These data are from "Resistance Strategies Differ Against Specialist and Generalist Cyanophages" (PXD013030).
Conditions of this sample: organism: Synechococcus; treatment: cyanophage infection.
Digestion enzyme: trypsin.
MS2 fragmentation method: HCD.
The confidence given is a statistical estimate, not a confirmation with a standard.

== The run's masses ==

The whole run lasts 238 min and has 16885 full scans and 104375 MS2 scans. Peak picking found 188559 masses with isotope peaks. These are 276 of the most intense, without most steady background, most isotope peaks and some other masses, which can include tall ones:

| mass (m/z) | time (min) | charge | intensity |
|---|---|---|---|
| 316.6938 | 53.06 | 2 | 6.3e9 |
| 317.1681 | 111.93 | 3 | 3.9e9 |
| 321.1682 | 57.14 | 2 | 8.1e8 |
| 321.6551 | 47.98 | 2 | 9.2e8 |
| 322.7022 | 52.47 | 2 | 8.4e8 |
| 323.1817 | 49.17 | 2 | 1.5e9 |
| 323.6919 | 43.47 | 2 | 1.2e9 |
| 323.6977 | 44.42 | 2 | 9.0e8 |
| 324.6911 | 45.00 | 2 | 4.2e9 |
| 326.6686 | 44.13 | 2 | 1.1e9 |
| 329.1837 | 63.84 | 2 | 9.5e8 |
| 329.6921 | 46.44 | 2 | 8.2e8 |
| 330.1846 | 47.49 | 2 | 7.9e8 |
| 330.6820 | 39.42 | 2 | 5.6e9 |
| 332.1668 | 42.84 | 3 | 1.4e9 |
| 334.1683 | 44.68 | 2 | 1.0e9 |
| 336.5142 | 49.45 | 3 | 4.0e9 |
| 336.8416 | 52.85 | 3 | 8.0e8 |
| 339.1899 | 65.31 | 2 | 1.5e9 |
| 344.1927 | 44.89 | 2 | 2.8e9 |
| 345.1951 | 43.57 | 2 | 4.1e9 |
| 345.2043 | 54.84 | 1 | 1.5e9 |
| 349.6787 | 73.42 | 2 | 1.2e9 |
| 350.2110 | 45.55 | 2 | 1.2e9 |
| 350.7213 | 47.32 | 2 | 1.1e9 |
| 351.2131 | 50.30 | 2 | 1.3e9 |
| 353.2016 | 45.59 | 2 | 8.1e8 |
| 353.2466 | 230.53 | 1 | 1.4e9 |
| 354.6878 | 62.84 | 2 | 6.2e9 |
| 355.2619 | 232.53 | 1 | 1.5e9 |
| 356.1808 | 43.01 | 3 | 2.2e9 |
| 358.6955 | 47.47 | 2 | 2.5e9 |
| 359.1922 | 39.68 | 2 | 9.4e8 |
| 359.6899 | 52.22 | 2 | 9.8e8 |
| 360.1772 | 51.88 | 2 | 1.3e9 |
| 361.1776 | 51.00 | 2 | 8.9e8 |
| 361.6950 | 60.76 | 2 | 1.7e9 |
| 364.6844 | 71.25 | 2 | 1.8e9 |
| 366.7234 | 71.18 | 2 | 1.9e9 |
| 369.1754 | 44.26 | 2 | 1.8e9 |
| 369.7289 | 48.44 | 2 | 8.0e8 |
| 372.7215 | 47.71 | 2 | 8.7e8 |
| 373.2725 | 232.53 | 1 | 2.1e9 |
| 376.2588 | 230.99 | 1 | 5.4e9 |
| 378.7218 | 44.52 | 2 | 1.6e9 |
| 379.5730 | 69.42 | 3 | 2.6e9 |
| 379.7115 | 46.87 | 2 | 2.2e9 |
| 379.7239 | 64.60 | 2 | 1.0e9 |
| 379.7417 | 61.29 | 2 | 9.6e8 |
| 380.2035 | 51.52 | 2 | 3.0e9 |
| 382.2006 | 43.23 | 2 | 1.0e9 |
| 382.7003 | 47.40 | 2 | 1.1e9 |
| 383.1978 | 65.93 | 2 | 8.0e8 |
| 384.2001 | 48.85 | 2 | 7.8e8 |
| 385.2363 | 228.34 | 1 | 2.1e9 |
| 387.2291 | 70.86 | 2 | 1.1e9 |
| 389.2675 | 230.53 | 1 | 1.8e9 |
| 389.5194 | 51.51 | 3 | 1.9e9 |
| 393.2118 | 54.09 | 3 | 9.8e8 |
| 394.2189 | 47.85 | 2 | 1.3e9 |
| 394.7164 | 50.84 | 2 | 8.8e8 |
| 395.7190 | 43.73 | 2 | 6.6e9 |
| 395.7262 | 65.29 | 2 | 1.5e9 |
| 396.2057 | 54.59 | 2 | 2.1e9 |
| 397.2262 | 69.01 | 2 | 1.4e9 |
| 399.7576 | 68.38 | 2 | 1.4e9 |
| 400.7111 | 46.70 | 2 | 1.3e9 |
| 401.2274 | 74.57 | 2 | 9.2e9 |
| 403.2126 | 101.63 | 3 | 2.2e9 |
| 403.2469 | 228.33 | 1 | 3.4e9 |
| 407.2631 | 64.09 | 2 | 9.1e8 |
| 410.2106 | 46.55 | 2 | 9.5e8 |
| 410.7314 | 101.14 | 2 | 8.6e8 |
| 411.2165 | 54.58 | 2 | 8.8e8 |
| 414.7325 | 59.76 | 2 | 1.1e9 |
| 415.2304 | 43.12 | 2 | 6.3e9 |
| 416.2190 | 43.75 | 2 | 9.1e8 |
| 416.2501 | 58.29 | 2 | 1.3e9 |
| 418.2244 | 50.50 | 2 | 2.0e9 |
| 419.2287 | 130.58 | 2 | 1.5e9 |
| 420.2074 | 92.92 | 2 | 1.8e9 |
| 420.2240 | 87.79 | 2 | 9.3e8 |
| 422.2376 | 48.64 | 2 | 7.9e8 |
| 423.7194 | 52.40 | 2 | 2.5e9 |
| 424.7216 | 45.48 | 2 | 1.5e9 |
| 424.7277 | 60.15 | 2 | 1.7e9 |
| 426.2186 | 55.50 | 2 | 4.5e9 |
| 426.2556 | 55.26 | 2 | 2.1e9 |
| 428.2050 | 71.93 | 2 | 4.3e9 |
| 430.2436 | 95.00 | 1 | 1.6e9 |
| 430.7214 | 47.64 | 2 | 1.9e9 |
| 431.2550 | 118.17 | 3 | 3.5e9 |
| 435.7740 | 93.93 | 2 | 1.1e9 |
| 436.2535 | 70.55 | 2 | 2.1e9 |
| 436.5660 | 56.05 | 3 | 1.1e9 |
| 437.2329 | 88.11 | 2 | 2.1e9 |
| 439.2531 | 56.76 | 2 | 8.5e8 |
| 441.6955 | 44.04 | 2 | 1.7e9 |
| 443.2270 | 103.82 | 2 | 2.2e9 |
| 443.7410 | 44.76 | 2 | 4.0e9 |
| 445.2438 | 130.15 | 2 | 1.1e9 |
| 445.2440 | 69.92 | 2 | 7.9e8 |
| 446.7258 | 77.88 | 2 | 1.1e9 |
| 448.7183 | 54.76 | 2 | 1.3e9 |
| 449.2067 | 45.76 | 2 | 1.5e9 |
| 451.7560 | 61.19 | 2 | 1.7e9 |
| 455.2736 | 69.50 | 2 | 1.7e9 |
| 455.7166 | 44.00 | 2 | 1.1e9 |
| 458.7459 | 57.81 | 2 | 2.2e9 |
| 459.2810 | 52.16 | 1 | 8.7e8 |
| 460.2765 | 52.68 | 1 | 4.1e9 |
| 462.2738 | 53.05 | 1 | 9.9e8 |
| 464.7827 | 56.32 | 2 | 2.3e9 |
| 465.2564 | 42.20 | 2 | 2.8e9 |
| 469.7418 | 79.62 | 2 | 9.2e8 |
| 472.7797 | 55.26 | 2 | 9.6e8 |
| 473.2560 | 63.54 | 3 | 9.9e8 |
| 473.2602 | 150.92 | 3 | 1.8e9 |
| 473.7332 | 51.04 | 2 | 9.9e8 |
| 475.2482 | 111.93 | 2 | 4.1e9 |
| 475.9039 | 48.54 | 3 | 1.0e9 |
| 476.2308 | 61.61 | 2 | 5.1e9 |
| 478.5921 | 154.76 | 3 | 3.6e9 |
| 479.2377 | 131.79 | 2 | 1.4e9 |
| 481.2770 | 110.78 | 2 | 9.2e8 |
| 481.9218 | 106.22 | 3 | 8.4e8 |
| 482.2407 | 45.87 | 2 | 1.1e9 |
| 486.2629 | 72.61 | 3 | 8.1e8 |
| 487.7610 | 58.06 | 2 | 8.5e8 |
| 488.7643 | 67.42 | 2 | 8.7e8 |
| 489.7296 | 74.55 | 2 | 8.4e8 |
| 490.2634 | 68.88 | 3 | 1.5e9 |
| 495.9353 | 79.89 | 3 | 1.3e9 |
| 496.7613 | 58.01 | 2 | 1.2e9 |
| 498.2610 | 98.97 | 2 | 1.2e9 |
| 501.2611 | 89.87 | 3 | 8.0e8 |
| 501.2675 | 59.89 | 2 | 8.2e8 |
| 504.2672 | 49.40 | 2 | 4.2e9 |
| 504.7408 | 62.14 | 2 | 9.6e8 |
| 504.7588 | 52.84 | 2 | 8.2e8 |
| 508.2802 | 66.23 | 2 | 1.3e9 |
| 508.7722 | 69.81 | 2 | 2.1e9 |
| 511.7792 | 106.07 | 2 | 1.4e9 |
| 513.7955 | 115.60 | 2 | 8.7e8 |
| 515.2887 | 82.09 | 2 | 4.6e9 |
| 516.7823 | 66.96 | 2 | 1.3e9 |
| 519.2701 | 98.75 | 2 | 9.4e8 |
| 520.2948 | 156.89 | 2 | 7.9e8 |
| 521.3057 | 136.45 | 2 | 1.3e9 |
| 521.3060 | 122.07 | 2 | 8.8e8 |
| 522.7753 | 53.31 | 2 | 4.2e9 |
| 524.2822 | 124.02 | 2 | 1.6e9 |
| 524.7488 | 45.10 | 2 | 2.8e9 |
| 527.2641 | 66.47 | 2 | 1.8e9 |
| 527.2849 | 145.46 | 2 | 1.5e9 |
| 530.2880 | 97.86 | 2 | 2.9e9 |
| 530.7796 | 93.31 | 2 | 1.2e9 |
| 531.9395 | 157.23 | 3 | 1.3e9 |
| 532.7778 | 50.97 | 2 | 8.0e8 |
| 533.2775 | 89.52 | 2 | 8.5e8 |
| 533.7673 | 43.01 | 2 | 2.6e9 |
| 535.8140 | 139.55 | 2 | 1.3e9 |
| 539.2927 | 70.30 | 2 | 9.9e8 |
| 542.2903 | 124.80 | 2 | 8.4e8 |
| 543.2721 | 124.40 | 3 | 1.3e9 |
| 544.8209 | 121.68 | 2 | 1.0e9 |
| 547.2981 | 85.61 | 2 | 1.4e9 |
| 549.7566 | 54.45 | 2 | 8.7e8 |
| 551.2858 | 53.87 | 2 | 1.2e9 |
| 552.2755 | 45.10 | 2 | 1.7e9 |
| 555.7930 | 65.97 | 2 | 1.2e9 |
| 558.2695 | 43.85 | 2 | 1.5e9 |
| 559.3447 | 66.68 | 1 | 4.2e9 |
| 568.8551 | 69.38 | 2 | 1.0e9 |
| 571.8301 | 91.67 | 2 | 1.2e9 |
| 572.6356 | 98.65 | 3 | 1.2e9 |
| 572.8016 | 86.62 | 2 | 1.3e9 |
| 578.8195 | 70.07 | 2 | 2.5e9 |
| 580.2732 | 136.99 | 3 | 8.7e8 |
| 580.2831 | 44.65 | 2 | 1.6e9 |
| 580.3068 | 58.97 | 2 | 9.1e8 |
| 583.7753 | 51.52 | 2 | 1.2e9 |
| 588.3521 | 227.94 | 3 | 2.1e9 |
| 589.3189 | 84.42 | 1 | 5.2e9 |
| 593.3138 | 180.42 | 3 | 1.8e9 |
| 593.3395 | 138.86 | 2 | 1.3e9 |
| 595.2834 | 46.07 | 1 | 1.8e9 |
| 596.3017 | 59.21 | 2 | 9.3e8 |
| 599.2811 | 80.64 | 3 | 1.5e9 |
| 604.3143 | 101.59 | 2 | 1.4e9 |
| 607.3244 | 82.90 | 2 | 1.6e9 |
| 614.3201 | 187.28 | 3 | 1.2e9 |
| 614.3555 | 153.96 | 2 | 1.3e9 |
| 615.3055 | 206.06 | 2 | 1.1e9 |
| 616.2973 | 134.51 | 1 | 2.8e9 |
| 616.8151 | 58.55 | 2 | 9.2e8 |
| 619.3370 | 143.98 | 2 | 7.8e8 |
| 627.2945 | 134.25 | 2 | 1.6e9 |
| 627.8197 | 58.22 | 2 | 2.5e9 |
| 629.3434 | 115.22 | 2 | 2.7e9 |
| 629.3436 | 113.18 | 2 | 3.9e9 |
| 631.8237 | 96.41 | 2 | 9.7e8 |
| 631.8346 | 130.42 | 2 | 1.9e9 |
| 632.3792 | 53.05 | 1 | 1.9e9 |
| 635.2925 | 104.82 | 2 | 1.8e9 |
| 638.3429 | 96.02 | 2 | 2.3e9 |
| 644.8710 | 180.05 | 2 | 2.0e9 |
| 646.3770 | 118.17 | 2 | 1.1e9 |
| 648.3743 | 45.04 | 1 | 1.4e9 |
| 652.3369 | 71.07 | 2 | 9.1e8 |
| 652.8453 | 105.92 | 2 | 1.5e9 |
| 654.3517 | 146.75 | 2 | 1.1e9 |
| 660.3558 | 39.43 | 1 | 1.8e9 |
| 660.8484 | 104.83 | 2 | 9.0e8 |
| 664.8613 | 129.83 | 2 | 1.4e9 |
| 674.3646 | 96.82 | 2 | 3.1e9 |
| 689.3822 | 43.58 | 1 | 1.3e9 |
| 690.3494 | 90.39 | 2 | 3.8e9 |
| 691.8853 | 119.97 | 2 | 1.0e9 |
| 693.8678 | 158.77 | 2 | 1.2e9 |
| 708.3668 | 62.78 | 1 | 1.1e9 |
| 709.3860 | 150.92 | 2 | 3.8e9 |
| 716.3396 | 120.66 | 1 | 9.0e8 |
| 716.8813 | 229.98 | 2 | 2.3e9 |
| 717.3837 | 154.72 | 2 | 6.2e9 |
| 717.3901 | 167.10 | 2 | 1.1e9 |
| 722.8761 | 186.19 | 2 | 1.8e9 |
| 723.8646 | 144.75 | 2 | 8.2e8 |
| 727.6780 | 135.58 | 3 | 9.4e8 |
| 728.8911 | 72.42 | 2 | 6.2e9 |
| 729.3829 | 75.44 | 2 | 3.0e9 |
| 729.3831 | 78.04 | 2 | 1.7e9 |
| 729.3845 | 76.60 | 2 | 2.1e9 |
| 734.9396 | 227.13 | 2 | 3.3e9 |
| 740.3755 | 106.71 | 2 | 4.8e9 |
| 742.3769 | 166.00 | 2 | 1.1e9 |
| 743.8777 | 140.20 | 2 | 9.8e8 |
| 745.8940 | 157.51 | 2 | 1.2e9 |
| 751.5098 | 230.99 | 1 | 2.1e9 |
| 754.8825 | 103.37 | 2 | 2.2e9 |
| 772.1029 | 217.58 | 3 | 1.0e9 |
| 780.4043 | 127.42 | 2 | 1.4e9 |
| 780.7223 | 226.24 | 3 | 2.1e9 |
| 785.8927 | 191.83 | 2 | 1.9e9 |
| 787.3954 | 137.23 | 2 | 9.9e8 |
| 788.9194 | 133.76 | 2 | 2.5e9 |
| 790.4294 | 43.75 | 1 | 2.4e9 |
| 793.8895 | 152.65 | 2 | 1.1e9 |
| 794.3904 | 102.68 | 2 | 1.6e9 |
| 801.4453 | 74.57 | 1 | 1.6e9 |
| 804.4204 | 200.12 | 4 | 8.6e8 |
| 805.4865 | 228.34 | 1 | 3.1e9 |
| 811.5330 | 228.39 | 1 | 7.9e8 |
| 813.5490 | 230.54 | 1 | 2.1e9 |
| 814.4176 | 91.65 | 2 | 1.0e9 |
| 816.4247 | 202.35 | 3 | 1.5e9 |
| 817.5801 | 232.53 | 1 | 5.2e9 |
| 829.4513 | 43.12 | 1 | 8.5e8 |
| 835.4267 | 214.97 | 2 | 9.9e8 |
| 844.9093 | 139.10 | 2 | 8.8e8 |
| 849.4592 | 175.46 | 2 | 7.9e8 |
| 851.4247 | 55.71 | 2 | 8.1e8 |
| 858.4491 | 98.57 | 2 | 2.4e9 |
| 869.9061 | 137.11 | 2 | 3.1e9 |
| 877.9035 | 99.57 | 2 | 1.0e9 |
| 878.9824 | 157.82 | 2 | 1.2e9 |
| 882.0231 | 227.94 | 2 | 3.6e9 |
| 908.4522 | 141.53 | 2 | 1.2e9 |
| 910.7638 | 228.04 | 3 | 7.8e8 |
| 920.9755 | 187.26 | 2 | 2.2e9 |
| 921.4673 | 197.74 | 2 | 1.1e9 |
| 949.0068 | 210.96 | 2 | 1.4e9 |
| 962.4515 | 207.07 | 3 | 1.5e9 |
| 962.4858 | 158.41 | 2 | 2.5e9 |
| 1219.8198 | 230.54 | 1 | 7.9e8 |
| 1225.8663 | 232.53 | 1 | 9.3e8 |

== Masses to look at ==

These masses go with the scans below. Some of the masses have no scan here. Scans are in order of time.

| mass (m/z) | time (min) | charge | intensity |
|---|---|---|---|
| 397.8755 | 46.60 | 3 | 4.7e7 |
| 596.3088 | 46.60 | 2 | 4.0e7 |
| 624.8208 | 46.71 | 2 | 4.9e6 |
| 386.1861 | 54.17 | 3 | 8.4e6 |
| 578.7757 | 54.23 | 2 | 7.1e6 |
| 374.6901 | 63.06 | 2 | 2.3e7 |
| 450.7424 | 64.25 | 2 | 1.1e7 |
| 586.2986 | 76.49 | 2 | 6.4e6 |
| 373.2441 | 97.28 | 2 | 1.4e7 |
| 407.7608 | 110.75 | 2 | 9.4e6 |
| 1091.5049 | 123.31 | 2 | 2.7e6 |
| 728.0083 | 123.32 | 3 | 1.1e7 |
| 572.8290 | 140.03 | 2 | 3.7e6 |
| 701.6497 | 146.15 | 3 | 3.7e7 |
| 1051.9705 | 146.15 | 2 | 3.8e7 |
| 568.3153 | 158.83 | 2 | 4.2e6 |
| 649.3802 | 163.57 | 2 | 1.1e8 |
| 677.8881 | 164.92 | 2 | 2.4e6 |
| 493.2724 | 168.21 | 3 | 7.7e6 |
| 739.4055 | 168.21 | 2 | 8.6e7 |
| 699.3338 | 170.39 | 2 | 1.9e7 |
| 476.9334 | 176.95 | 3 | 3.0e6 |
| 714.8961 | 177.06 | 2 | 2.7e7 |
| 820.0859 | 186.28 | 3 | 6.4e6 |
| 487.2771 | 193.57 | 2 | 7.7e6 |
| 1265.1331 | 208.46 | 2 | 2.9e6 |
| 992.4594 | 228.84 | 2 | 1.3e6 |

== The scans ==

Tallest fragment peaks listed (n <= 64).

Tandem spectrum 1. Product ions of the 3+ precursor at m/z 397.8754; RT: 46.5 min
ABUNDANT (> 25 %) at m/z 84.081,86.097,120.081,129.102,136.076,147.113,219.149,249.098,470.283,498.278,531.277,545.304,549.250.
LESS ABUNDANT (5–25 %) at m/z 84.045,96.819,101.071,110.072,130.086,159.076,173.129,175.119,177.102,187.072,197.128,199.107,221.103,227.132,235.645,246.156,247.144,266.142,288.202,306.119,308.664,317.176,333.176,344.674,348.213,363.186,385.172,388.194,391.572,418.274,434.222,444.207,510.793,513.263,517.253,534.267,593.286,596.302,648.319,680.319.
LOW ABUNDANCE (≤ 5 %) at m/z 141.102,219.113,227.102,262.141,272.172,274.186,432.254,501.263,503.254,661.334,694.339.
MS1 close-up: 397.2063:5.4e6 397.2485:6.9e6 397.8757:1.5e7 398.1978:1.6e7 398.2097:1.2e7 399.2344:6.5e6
Assignment: GRGQVYPTGEK
Match confidence: 0.99
Lower-ranked matches: none
Assigned peaks: 84.045 (imm E-H2O) | 84.081 (imm K-NH3) | 101.071 (imm Q) | 129.102 (y1-H2O) | 130.086 (y1-NH3) | 136.076 (imm Y) | 147.113 (y1) | 266.142 (y5(2+)) | 333.176 (y3) | 385.172 (internal PTGE) | 434.222 (y4) | 470.283 (a5) | 498.278 (b5) | 513.263 (y5-H2O) | 531.277 (y5) | 661.334 (b6) | 694.339 (y6)

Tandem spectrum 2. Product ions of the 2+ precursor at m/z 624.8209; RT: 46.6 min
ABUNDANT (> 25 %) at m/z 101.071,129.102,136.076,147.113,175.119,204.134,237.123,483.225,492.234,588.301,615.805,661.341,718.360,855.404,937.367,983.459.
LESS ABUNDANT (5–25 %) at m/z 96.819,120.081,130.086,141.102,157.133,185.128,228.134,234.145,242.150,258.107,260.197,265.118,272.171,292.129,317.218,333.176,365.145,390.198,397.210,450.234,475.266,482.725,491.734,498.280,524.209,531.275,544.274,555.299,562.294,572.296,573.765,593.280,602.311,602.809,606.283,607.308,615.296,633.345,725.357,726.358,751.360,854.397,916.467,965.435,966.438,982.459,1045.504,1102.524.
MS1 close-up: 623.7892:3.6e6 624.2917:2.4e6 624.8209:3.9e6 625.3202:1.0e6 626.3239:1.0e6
Compared with scan 1, the neutral mass is about 57.02 Da heavier. Shared peaks include scan 1's b5, b6 and y1. Shifted by that mass: that scan's y3 to 390.198, y5 to 588.301, y6 to 751.360.
Assignment: GRGQVYPTGE(+57.02)K
Match confidence: 0.75
Lower-ranked matches: none
Assigned peaks: 101.071 (imm Q) | 129.102 (y1-H2O) | 130.086 (y1-NH3) | 136.076 (imm Y) | 147.113 (y1) | 333.176 (y2) | 390.198 (y3) | 498.280 (b5) | 588.301 (y5) | 615.805 (p-H2O(2+)) | 633.345 (a6) | 661.341 (b6) | 751.360 (y6) | 916.467 (b9) | 1102.524 (b10)

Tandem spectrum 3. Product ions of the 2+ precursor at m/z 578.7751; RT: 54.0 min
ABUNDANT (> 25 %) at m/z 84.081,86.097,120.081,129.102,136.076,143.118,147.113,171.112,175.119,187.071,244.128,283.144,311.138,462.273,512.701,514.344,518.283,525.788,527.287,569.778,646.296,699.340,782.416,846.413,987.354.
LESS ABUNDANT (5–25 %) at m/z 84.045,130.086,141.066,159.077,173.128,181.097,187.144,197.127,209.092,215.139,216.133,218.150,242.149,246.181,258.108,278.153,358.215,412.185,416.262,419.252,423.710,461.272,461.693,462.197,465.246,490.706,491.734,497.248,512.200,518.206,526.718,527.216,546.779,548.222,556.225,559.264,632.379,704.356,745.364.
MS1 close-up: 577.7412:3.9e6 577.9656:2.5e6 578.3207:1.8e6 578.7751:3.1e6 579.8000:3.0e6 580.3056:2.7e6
Assignment: YFTVSHQM(+15.99)K
Match confidence: 0.98
Lower-ranked matches: none
Assigned peaks: 84.045 (imm Q-NH3) | 84.081 (imm K-NH3) | 120.081 (imm F) | 129.102 (y1-H2O) | 130.086 (y1-NH3) | 136.076 (imm Y) | 147.113 (y1) | 283.144 (a2) | 311.138 (b2) | 412.185 (b3) | 423.710 (y7(2+)) | 465.246 (y8-CH4SO(2+)) | 497.248 (y8(2+)) | 546.779 (p-CH4SO(2+)) | 559.264 (y4) | 646.296 (y5) | 745.364 (y6) | 782.416 (y7-CH4SO) | 846.413 (y7)

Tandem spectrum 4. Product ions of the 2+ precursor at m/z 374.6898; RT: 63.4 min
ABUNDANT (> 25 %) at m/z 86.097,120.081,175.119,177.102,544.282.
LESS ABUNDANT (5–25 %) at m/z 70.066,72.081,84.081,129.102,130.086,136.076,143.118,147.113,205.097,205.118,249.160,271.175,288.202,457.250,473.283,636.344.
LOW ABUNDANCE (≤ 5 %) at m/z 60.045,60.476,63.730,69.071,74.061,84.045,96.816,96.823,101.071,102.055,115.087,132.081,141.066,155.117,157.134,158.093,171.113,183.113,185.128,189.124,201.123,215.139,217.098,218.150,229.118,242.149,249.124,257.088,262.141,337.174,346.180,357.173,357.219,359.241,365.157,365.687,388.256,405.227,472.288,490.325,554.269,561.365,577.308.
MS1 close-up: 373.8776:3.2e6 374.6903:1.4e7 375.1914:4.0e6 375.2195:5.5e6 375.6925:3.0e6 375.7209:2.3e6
Assignment: GFSQPGR
Match confidence: 0.40
Lower-ranked matches: none
Assigned peaks: 60.045 (imm S) | 70.066 (imm P) | 84.045 (imm Q-NH3) | 101.071 (imm Q) | 120.081 (imm F) | 158.093 (y1-NH3) | 175.119 (y1) | 177.102 (a2) | 205.097 (b2) | 337.174 (y6-H2O(2+)) | 346.180 (y6(2+)) | 365.687 (p-H2O(2+)) | 457.250 (y4) | 544.282 (y5)

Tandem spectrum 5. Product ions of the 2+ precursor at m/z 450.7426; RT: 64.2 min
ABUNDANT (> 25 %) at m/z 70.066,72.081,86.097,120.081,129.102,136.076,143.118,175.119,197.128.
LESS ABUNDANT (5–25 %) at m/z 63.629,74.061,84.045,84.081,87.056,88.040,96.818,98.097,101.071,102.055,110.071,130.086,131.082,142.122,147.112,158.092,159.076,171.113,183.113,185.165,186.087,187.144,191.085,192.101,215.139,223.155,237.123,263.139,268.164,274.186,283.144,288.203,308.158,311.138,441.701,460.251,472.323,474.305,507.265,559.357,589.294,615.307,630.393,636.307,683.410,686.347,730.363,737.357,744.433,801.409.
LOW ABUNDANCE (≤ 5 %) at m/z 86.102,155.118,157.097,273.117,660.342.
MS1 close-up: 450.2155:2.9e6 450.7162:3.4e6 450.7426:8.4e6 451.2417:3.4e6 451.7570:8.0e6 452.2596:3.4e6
Assignment: LTAPDEVR
Match confidence: 0.90
Lower-ranked matches: none
Assigned peaks: 70.066 (imm P) | 72.081 (imm V) | 74.061 (imm T) | 84.045 (imm E-H2O) | 86.097 (imm L/I) | 88.040 (imm D) | 102.055 (imm E) | 158.092 (y1-NH3) | 175.119 (y1) | 187.144 (a2) | 197.128 (b2-H2O) | 215.139 (b2) | 268.164 (b3-H2O) | 274.186 (y2) | 308.158 (y5(2+)) | 615.307 (y5) | 686.347 (y6)

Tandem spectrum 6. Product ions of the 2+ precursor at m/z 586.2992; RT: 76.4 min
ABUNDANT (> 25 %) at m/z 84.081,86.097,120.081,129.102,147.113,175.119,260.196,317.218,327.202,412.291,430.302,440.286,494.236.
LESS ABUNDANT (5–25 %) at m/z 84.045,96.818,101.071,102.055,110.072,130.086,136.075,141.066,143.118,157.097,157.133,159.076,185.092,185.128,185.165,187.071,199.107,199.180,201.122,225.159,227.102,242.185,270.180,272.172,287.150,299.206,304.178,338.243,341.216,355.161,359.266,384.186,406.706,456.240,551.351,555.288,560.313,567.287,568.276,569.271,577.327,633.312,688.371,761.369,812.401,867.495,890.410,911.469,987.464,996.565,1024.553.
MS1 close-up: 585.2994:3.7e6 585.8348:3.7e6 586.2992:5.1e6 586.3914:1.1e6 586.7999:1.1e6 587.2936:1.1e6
Assignment: ALPEQGC(+57.02)GALR
Match confidence: 0.99
Lower-ranked matches: none
Assigned peaks: 84.045 (imm E-H2O) | 86.097 (imm L/I) | 101.071 (imm Q) | 102.055 (imm E) | 157.133 (a2) | 175.119 (y1) | 185.128 (b2) | 355.161 (internal PEQ) | 494.236 (y9(2+)) | 633.312 (y6) | 761.369 (y7) | 890.410 (y8) | 987.464 (y9)

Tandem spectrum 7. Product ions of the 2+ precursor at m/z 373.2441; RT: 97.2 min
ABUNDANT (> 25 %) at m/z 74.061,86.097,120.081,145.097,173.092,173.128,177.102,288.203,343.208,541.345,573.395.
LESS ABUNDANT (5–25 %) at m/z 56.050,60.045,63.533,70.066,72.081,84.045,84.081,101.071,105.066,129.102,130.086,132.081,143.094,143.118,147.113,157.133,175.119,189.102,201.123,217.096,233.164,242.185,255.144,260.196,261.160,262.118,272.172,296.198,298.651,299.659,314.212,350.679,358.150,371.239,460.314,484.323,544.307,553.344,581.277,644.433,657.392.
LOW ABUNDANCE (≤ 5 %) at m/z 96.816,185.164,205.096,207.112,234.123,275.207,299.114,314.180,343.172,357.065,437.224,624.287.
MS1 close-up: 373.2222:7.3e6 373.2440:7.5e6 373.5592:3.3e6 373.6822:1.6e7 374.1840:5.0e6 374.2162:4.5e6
Assignment: TAISLLK
Match confidence: 0.98
Lower-ranked matches: none
Assigned peaks: 60.045 (imm S) | 74.061 (a1) | 84.081 (imm K-NH3) | 86.097 (imm L/I) | 129.102 (y1-H2O) | 130.086 (y1-NH3) | 145.097 (a2) | 147.113 (y1) | 173.092 (b2) | 242.185 (y2-H2O) | 260.196 (y2) | 460.314 (y4) | 573.395 (y5) | 644.433 (y6)

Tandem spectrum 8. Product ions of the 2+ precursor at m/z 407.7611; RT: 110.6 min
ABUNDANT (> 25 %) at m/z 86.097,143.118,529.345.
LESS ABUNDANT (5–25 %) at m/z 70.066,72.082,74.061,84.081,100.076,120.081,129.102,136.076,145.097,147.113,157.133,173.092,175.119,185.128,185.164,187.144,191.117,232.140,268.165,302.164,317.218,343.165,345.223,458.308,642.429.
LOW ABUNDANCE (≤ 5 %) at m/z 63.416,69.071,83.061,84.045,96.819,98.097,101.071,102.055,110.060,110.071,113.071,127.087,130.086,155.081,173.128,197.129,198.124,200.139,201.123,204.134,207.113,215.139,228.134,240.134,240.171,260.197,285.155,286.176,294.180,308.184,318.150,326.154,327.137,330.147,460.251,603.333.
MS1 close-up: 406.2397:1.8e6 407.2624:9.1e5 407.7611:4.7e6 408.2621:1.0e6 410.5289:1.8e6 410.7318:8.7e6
Assignment: ATIALLGR
Match confidence: 0.99
Lower-ranked matches: none
Assigned peaks: 74.061 (imm T) | 86.097 (imm L/I) | 145.097 (a2) | 155.081 (b2-H2O) | 157.133 (internal IA-CO) | 173.092 (b2) | 175.119 (y1) | 185.128 (internal IA) | 187.144 (internal TI-CO) | 197.129 (internal TI-H2O) | 215.139 (internal TI) | 232.140 (y2) | 268.165 (b3-H2O) | 286.176 (b3) | 345.223 (y3) | 458.308 (y4) | 529.345 (y5) | 642.429 (y6)

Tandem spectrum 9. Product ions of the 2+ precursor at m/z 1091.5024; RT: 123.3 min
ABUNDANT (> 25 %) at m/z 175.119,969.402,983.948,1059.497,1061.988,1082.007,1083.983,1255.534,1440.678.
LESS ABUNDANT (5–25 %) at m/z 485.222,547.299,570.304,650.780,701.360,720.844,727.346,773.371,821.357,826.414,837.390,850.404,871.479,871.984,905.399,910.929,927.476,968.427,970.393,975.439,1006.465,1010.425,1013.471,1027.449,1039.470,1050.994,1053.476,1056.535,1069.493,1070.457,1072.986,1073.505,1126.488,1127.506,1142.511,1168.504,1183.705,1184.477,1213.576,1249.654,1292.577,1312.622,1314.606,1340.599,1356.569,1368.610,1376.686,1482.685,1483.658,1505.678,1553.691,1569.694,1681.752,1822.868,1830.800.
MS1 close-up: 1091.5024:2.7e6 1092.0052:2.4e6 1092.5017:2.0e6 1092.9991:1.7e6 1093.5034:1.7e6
Assignment: SKPSTQANLESAFGGESMANR
Match confidence: 0.90
Lower-ranked matches: none
Assigned peaks: 175.119 (y1) | 821.357 (y8) | 837.390 (b17-H2O(2+)) | 927.476 (b9) | 968.427 (y9) | 975.439 (y19-NH3(2+)) | 983.948 (y19(2+)) | 1039.470 (y10) | 1056.535 (b10) | 1126.488 (y11) | 1255.534 (y12) | 1368.610 (y13) | 1482.685 (y14) | 1553.691 (y15) | 1681.752 (y16)

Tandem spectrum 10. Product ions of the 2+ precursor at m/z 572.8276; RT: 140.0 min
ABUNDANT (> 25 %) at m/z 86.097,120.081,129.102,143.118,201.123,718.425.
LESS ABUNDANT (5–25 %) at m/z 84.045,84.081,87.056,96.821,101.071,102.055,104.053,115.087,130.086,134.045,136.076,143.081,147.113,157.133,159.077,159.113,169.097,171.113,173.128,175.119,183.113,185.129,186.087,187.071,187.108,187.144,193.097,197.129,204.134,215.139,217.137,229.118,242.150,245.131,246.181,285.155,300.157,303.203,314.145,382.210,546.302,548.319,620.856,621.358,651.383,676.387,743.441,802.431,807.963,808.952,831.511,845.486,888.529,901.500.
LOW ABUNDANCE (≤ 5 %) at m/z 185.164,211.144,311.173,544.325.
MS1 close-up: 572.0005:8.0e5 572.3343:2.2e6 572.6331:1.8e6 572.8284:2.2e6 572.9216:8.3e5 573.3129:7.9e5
Assignment: AANGLGLPLYR
Match confidence: 0.99
Lower-ranked matches: none
Assigned peaks: 86.097 (imm L/I) | 87.056 (imm N) | 115.087 (a2) | 136.076 (imm Y) | 143.081 (b2) | 175.119 (y1) | 285.155 (internal NGL) | 314.145 (b4) | 548.319 (y4) | 718.425 (y6) | 831.511 (y7) | 888.529 (y8)

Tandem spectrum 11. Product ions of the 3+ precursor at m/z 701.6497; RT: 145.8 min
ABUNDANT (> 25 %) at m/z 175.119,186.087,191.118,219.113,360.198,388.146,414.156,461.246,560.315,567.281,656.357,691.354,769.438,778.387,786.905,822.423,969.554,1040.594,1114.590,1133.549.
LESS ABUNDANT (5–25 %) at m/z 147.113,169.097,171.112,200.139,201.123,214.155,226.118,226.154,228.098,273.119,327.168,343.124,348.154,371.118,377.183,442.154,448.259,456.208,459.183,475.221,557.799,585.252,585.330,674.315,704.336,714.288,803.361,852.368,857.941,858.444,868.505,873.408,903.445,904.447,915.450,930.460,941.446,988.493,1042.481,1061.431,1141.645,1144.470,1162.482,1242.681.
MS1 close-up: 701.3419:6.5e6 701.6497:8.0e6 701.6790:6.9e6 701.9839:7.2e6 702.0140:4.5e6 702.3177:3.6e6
Assignment: AFEPTQEEETYSMVTANR
Match confidence: 0.99
Lower-ranked matches: none
Assigned peaks: 175.119 (y1) | 191.118 (a2) | 219.113 (b2) | 327.168 (internal PTQ) | 348.154 (b3) | 360.198 (y3) | 456.208 (internal EPTQ) | 461.246 (y4) | 475.221 (internal FEPT) | 560.315 (y5) | 585.252 (internal PTQEE) | 674.315 (b6) | 691.354 (y6) | 714.288 (internal PTQEEE) | 778.387 (y7) | 803.361 (b7) | 941.446 (y8) | 1061.431 (b9) | 1144.470 (b10-H2O) | 1162.482 (b10)

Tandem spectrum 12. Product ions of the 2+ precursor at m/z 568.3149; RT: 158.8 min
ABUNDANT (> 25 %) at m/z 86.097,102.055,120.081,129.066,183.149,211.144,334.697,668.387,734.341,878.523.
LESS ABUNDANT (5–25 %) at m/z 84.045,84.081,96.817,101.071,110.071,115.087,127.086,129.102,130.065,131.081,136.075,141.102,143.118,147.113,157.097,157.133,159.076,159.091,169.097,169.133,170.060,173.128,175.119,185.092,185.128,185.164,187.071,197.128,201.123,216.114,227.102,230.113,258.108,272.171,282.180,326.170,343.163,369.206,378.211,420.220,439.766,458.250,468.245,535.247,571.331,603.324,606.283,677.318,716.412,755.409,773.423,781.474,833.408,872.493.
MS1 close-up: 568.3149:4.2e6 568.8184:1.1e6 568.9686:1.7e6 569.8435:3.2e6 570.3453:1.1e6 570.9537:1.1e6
Assignment: AGEPLPLWPR
Match confidence: 0.99
Lower-ranked matches: none
Assigned peaks: 84.045 (imm E-H2O) | 86.097 (imm L/I) | 101.071 (a2) | 102.055 (imm E) | 129.066 (b2) | 159.076 (internal GE-CO) | 159.091 (imm W) | 175.119 (y1) | 183.149 (internal PL-CO) | 187.071 (internal GE) | 211.144 (internal PL) | 227.102 (internal EP) | 230.113 (a3) | 258.108 (b3) | 272.171 (y2) | 334.697 (y5(2+)) | 439.766 (y7(2+)) | 458.250 (y3) | 468.245 (b5) | 571.331 (y4) | 668.387 (y5) | 781.474 (y6) | 878.523 (y7)

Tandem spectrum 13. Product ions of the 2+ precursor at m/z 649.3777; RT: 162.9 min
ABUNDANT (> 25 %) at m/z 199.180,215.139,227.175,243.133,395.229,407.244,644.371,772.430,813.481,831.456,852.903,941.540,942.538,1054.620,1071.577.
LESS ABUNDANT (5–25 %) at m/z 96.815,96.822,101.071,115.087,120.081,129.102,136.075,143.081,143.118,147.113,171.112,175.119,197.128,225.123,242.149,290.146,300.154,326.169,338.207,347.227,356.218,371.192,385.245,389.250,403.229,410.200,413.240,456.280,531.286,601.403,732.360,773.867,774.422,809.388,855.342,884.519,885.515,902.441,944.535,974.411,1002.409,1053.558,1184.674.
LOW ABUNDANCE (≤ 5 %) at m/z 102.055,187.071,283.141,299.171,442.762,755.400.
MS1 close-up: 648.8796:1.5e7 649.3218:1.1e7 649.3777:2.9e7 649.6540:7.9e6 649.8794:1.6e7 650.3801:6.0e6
Assignment: ILEGLQLQLDR
Match confidence: 0.99
Lower-ranked matches: none
Assigned peaks: 101.071 (imm Q) | 102.055 (imm E) | 143.118 (internal GL-CO) | 171.112 (internal GL) | 175.119 (y1) | 187.071 (internal EG) | 199.180 (a2) | 215.139 (internal LE-CO) | 225.123 (internal LE-H2O) | 227.175 (b2) | 242.149 (internal LQ) | 243.133 (internal LE) | 290.146 (y2) | 299.171 (internal GLQ) | 300.154 (internal LEG) | 338.207 (b3-H2O) | 356.218 (b3) | 385.245 (a4) | 395.229 (b4-H2O) | 403.229 (y3) | 413.240 (b4) | 531.286 (y4) | 644.371 (y5) | 755.400 (y6-NH3) | 772.430 (y6) | 885.515 (y7) | 942.538 (y8) | 1071.577 (y9)

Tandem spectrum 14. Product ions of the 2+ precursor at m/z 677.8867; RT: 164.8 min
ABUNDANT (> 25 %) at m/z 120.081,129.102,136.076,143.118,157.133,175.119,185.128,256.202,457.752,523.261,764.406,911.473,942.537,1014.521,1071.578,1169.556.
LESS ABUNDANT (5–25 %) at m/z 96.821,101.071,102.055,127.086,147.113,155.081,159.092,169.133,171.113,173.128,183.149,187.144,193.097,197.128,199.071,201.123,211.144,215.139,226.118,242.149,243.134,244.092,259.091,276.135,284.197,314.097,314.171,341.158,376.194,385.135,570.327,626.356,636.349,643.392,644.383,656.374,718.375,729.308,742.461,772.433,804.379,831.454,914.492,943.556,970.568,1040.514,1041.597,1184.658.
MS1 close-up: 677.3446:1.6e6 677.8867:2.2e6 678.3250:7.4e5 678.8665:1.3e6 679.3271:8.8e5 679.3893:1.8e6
Relative to scan 13, this peptide measures about 57.02 Da heavier. Shared peaks include that scan's y1, y6, y8 and y9. Moved by the same mass: that scan's b2 to 284.197.
Assignment: (+57.02)-ILEGLQLQLDR
Match confidence: 0.85
Lower-ranked matches: none
Assigned peaks: 101.071 (imm Q) | 102.055 (imm E) | 143.118 (a1) | 171.113 (b1) | 175.119 (y1) | 256.202 (a2) | 284.197 (b2) | 626.356 (y5-H2O) | 772.433 (y6) | 942.537 (y8) | 1071.578 (y9) | 1184.658 (y10)

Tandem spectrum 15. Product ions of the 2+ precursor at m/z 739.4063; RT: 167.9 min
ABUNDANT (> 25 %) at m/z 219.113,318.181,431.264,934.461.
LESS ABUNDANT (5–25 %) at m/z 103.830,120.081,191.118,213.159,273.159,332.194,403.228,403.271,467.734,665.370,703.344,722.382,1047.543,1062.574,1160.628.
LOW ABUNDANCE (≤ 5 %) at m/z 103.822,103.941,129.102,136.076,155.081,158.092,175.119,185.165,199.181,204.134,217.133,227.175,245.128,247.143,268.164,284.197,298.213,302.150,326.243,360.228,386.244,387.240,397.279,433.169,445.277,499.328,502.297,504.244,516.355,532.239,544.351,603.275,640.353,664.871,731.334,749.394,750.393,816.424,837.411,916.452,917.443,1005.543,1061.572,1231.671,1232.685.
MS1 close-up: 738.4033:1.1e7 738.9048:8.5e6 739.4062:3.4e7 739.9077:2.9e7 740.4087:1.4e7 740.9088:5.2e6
Assignment: AFVLIPDGYVAQGK
Match confidence: 0.99
Lower-ranked matches: none
Assigned peaks: 120.081 (imm F) | 129.102 (y1-H2O) | 136.076 (imm Y) | 185.165 (internal VL-CO) | 191.118 (a2) | 199.181 (internal LI-CO) | 204.134 (y2) | 213.159 (internal VL) | 219.113 (b2) | 227.175 (internal LI) | 247.143 (internal FV) | 318.181 (b3) | 326.243 (internal VLI) | 332.194 (y3) | 360.228 (internal FVL) | 403.228 (y4) | 403.271 (a4) | 431.264 (b4) | 433.169 (internal PDGY) | 467.734 (y9(2+)) | 502.297 (y5) | 516.355 (a5) | 532.239 (internal PDGYV) | 544.351 (b5) | 603.275 (internal PDGYVA) | 722.382 (y7) | 837.411 (y8) | 916.452 (y9-H2O) | 917.443 (y9-NH3) | 934.461 (y9) | 1047.543 (y10) | 1160.628 (y11)
Likely also present: FPGLGAALAQQQFK (2+), giving 245.128 (b2) | 302.150 (b3) | 749.394 (y6) | 1061.572 (y10) | 1231.671 (y12)

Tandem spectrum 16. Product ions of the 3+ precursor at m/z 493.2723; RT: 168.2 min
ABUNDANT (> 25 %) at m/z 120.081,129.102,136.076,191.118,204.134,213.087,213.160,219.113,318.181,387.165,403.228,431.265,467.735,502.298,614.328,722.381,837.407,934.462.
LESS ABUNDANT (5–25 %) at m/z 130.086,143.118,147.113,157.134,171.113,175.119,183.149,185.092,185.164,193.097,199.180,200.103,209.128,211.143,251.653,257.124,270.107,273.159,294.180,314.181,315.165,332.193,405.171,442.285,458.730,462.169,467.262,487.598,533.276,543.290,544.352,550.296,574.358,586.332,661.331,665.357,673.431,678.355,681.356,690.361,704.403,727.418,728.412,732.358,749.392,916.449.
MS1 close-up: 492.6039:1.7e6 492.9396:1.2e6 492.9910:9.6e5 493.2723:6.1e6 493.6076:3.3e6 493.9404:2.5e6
The same neutral mass as scan 15, in a different charge state and at about the same time. The peaks in common include scan 15's y2, y3, y4, y5, y7, y8, y9 and y9(2+).
Assignment: AFVLIPDGYVAQGK
Match confidence: 0.99
Lower-ranked matches: none
Assigned peaks: 120.081 (imm F) | 129.102 (y1-H2O) | 130.086 (y1-NH3) | 136.076 (imm Y) | 143.118 (internal VA-CO) | 147.113 (y1) | 171.113 (internal VA) | 183.149 (internal IP-CO) | 185.092 (internal PD-CO) | 185.164 (internal VL-CO) | 191.118 (a2) | 200.103 (internal AQ) | 204.134 (y2) | 211.143 (internal IP) | 213.087 (internal PD) | 213.160 (internal VL) | 219.113 (b2) | 251.653 (y5(2+)) | 257.124 (internal AQG) | 270.107 (internal PDG) | 314.181 (y3-H2O) | 315.165 (y3-NH3) | 318.181 (b3) | 332.193 (y3) | 403.228 (y4) | 431.265 (b4) | 458.730 (y9-H2O(2+)) | 467.735 (y9(2+)) | 487.598 (p-NH3(3+)) | 502.298 (y5) | 544.352 (b5) | 665.357 (y6) | 722.381 (y7) | 837.407 (y8) | 916.449 (y9-H2O) | 934.462 (y9)

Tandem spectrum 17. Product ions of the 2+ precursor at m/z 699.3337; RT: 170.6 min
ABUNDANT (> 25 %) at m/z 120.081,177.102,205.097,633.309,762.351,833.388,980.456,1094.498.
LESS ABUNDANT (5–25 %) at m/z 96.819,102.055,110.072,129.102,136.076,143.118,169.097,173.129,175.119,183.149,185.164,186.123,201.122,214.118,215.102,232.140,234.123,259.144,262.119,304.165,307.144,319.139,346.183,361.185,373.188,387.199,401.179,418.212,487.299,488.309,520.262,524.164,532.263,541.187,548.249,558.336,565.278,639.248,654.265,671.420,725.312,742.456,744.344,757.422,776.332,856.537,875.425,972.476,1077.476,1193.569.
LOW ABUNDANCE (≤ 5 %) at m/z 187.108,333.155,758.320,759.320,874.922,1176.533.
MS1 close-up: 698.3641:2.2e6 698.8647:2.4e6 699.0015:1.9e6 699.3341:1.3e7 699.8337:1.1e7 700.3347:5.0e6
Assignment: GFVNFAETWNGR
Match confidence: 0.99
Lower-ranked matches: none
Assigned peaks: 102.055 (imm E) | 120.081 (imm F) | 175.119 (y1) | 177.102 (a2) | 186.123 (internal VN-CO) | 205.097 (b2) | 214.118 (internal VN) | 232.140 (y2) | 234.123 (internal NF-CO) | 262.119 (internal NF) | 304.165 (b3) | 333.155 (internal NFA) | 346.183 (y3) | 361.185 (internal FVN) | 401.179 (b4-NH3) | 418.212 (b4) | 532.263 (y4) | 548.249 (b5-NH3) | 565.278 (b5) | 633.309 (y5) | 744.344 (y6-H2O) | 762.351 (y6) | 833.388 (y7) | 980.456 (y8) | 1077.476 (y9-NH3) | 1094.498 (y9) | 1176.533 (y10-NH3) | 1193.569 (y10)

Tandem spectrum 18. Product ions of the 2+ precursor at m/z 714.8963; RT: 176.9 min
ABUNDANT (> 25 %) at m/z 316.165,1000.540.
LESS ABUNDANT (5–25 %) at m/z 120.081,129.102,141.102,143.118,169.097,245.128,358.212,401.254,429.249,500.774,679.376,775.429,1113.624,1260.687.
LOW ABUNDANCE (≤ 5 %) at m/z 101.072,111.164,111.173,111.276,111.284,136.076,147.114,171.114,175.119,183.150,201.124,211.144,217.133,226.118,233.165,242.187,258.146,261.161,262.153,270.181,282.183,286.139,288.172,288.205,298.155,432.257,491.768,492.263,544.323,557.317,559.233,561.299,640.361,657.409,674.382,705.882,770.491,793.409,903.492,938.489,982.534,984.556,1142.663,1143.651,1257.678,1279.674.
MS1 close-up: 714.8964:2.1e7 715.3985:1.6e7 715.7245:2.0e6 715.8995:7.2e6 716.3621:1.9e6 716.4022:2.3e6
Assignment: APFLPQTLEGLSR
Match confidence: 0.99
Lower-ranked matches: none
Assigned peaks: 101.072 (imm Q) | 120.081 (imm F) | 141.102 (a2) | 143.118 (internal GL-CO) | 169.097 (b2) | 171.114 (internal GL) | 175.119 (y1) | 183.150 (internal LP-CO) | 201.124 (internal LS) | 211.144 (internal LP) | 217.133 (internal PF-CO) | 226.118 (internal PQ) | 233.165 (internal FL-CO) | 245.128 (internal PF) | 258.146 (internal GLS) | 261.161 (internal FL) | 262.153 (y2) | 288.172 (a3) | 298.155 (b3-H2O) | 316.165 (b3) | 358.212 (y3-NH3) | 401.254 (a4) | 429.249 (b4) | 432.257 (y4) | 491.768 (y9-H2O(2+)) | 492.263 (y9-NH3(2+)) | 500.774 (y9(2+)) | 557.317 (y10(2+)) | 561.299 (y5) | 674.382 (y6) | 679.376 (y12(2+)) | 775.429 (y7) | 903.492 (y8) | 982.534 (y9-H2O) | 1000.540 (y9) | 1113.624 (y10) | 1260.687 (y11)

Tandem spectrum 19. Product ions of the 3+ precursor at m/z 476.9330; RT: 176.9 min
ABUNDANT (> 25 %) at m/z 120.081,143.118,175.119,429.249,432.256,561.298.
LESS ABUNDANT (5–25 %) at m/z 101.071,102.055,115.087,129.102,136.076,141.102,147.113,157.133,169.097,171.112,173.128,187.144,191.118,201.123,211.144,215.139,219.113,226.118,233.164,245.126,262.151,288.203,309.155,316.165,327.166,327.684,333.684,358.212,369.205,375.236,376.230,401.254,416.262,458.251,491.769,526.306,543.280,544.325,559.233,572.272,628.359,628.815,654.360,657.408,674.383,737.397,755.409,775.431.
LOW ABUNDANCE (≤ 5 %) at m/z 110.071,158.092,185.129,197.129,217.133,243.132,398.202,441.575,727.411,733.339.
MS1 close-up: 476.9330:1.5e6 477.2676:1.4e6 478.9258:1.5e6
The same neutral mass as scan 18, at another charge and at about the same time. The peaks in common include that scan's b3, b4, y1, y2, y4, y5, y6 and y7.
Assignment: APFLPQTLEGLSR
Match confidence: 0.98
Lower-ranked matches: none
Assigned peaks: 101.071 (imm Q) | 102.055 (imm E) | 120.081 (imm F) | 141.102 (a2) | 143.118 (internal GL-CO) | 158.092 (y1-NH3) | 169.097 (b2) | 171.112 (internal GL) | 173.128 (internal LS-CO) | 175.119 (y1) | 187.144 (internal TL-CO) | 197.129 (internal TL-H2O) | 201.123 (internal LS) | 211.144 (internal LP) | 215.139 (internal TL) | 226.118 (internal PQ) | 243.132 (internal LE) | 245.126 (y2-NH3) | 262.151 (y2) | 309.155 (internal PQT-H2O) | 316.165 (b3) | 327.166 (internal PQT) | 358.212 (y3-NH3) | 375.236 (y3) | 401.254 (a4) | 429.249 (b4) | 432.256 (y4) | 491.769 (y9-H2O(2+)) | 526.306 (b5) | 561.298 (y5) | 654.360 (b6) | 674.383 (y6) | 727.411 (a7) | 737.397 (b7-H2O) | 755.409 (b7) | 775.431 (y7)

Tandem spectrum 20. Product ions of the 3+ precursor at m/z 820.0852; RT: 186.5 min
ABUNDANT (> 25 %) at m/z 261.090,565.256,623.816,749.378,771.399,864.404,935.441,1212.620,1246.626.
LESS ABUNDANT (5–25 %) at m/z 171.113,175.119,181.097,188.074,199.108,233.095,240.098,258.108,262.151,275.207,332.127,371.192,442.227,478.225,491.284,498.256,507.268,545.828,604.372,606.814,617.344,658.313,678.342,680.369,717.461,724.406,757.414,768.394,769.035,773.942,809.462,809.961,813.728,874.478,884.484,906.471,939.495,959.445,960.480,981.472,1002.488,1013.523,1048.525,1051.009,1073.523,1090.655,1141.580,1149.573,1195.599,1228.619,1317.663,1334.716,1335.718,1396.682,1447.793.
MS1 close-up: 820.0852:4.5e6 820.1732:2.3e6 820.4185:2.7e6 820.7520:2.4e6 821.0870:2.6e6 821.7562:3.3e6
Assignment: NKDTQALLEQAPTLADALSSESR
Match confidence: 0.99
Lower-ranked matches: none
Assigned peaks: 171.113 (internal PT-CO) | 175.119 (y1) | 181.097 (internal PT-H2O) | 199.108 (internal PT) | 240.098 (internal EQ-H2O) | 258.108 (internal EQ) | 262.151 (y2) | 371.192 (internal LEQ) | 442.227 (internal LEQA) | 478.225 (y4) | 498.256 (b9-H2O(2+)) | 507.268 (b9(2+)) | 565.256 (y5) | 606.814 (b11(2+)) | 623.816 (y12(2+)) | 658.313 (b6) | 678.342 (y6) | 749.378 (y7) | 771.399 (b7) | 864.404 (y8) | 884.484 (b8) | 935.441 (y9) | 1013.523 (b9) | 1048.525 (y10) | 1141.580 (b10) | 1149.573 (y11) | 1195.599 (b11-NH3) | 1212.620 (b11) | 1228.619 (y12-H2O) | 1246.626 (y12) | 1317.663 (y13)

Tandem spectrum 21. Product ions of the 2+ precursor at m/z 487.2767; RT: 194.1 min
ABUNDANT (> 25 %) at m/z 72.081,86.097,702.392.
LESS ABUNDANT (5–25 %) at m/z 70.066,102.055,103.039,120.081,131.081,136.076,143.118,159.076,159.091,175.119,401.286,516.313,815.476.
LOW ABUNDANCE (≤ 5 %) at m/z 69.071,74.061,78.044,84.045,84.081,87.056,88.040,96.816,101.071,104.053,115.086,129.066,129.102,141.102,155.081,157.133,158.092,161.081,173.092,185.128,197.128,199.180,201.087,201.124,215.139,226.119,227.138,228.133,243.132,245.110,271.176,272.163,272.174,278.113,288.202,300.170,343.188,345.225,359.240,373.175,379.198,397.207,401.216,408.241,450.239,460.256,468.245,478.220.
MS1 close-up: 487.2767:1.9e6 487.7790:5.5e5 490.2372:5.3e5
Assignment: SAIWDLLR
Match confidence: 0.99
Lower-ranked matches: none
Assigned peaks: 86.097 (imm L/I) | 88.040 (imm D) | 131.081 (a2) | 157.133 (internal AI-CO) | 158.092 (y1-NH3) | 159.076 (b2) | 159.091 (imm W) | 175.119 (y1) | 185.128 (internal AI) | 271.176 (y2-NH3) | 272.163 (b3) | 272.174 (internal IW-CO) | 288.202 (y2) | 300.170 (internal IW) | 343.188 (y5-NH3(2+)) | 401.286 (y3) | 408.241 (y6(2+)) | 516.313 (y4) | 702.392 (y5) | 815.476 (y6)

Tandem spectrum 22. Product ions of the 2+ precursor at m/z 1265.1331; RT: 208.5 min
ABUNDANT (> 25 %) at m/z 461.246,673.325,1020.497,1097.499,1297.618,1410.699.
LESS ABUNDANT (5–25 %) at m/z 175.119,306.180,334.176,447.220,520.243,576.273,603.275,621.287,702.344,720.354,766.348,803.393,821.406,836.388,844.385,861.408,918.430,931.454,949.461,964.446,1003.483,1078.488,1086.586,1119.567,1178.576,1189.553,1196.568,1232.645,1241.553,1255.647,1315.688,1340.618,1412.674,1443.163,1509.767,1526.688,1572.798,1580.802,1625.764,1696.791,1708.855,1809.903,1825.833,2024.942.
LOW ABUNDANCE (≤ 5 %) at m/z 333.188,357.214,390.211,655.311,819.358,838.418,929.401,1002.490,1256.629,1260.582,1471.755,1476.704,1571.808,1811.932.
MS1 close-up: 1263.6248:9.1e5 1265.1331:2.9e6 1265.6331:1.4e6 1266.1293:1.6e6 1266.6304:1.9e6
Assignment: (+57.02)-YLGETVTQAVITVPAYFNDSQR
Match confidence: 0.70
Lower-ranked matches: none
Assigned peaks: 175.119 (y1) | 306.180 (a2) | 334.176 (b2) | 390.211 (y3) | 520.243 (b4) | 603.275 (b5-H2O) | 621.287 (b5) | 702.344 (b6-H2O) | 720.354 (b6) | 766.348 (y6) | 803.393 (b7-H2O) | 821.406 (b7) | 929.401 (y7) | 931.454 (b8-H2O) | 949.461 (b8) | 1002.490 (b9-H2O) | 1020.497 (b9) | 1097.499 (y9) | 1119.567 (b10) | 1196.568 (y10) | 1232.645 (b11) | 1256.629 (p-NH3(2+)) | 1297.618 (y11) | 1315.688 (b12-H2O) | 1410.699 (y12) | 1509.767 (y13) | 1580.802 (y14) | 1708.855 (y15) | 1809.903 (y16)

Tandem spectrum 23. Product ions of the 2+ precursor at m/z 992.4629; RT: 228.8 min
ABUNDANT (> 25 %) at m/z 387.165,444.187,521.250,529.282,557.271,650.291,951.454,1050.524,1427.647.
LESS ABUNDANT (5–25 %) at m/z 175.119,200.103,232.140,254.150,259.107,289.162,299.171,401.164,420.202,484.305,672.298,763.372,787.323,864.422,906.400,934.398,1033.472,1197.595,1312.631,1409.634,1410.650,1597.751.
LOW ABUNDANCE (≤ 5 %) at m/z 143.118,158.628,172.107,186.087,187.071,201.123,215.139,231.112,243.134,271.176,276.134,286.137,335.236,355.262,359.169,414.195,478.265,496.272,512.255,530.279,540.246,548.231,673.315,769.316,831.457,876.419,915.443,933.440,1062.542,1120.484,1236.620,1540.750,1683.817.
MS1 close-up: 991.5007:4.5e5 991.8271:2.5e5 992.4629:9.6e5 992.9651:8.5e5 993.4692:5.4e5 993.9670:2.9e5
Assignment: (-17.03)-QFQGIDDFVSTLETMNR
Match confidence: 0.99
Lower-ranked matches: none
Assigned peaks: 175.119 (y1) | 186.087 (internal QG) | 215.139 (internal TL) | 231.112 (a2) | 243.134 (internal LE) | 259.107 (b2) | 276.134 (internal FQ) | 286.137 (internal GID) | 289.162 (y2) | 299.171 (internal QGI) | 359.169 (a3) | 387.165 (b3) | 401.164 (internal GIDD) | 414.195 (internal QGID) | 420.202 (y3) | 444.187 (b4) | 521.250 (y4) | 540.246 (b5-NH3) | 557.271 (b5) | 650.291 (y5) | 672.298 (b6) | 763.372 (y6) | 769.316 (b7-H2O) | 787.323 (b7) | 864.422 (y7) | 906.400 (a8) | 933.440 (y8-H2O) | 934.398 (b8) | 951.454 (y8) | 1050.524 (y9) | 1120.484 (b10) | 1197.595 (y10) | 1409.634 (y12-H2O) | 1410.650 (y12-H2O 13C) | 1427.647 (y12) | 1597.751 (y14)

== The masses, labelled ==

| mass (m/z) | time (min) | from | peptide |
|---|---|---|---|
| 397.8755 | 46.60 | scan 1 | GRGQVYPTGEK |
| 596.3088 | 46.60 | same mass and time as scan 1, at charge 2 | GRGQVYPTGEK |
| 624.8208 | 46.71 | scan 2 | GRGQVYPTGE(+57.02)K (uncertain) |
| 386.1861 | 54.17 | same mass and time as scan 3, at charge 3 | YFTVSHQM(+15.99)K |
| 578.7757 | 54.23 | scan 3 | YFTVSHQM(+15.99)K |
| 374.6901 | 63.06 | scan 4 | GFSQPGR (only a guess) |
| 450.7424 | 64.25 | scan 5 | LTAPDEVR |
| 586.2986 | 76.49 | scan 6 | ALPEQGC(+57.02)GALR |
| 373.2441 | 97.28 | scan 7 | TAISLLK |
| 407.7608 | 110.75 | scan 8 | ATIALLGR |
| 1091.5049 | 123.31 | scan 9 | SKPSTQANLESAFGGESMANR |
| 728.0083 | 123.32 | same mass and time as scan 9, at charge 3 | SKPSTQANLESAFGGESMANR |
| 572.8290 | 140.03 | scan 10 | AANGLGLPLYR |
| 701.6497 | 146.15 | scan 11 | AFEPTQEEETYSMVTANR |
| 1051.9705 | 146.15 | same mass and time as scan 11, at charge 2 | AFEPTQEEETYSMVTANR |
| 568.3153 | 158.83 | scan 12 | AGEPLPLWPR |
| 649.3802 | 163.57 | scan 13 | ILEGLQLQLDR |
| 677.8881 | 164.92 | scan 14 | (+57.02)-ILEGLQLQLDR |
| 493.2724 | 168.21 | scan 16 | AFVLIPDGYVAQGK |
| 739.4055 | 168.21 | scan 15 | AFVLIPDGYVAQGK |
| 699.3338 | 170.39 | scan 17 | GFVNFAETWNGR |
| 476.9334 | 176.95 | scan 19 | APFLPQTLEGLSR |
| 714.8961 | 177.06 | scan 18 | APFLPQTLEGLSR |
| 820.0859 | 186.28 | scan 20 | NKDTQALLEQAPTLADALSSESR |
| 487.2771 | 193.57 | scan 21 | SAIWDLLR |
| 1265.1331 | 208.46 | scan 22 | (+57.02)-YLGETVTQAVITVPAYFNDSQR (uncertain) |
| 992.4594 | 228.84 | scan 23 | (-17.03)-QFQGIDDFVSTLETMNR |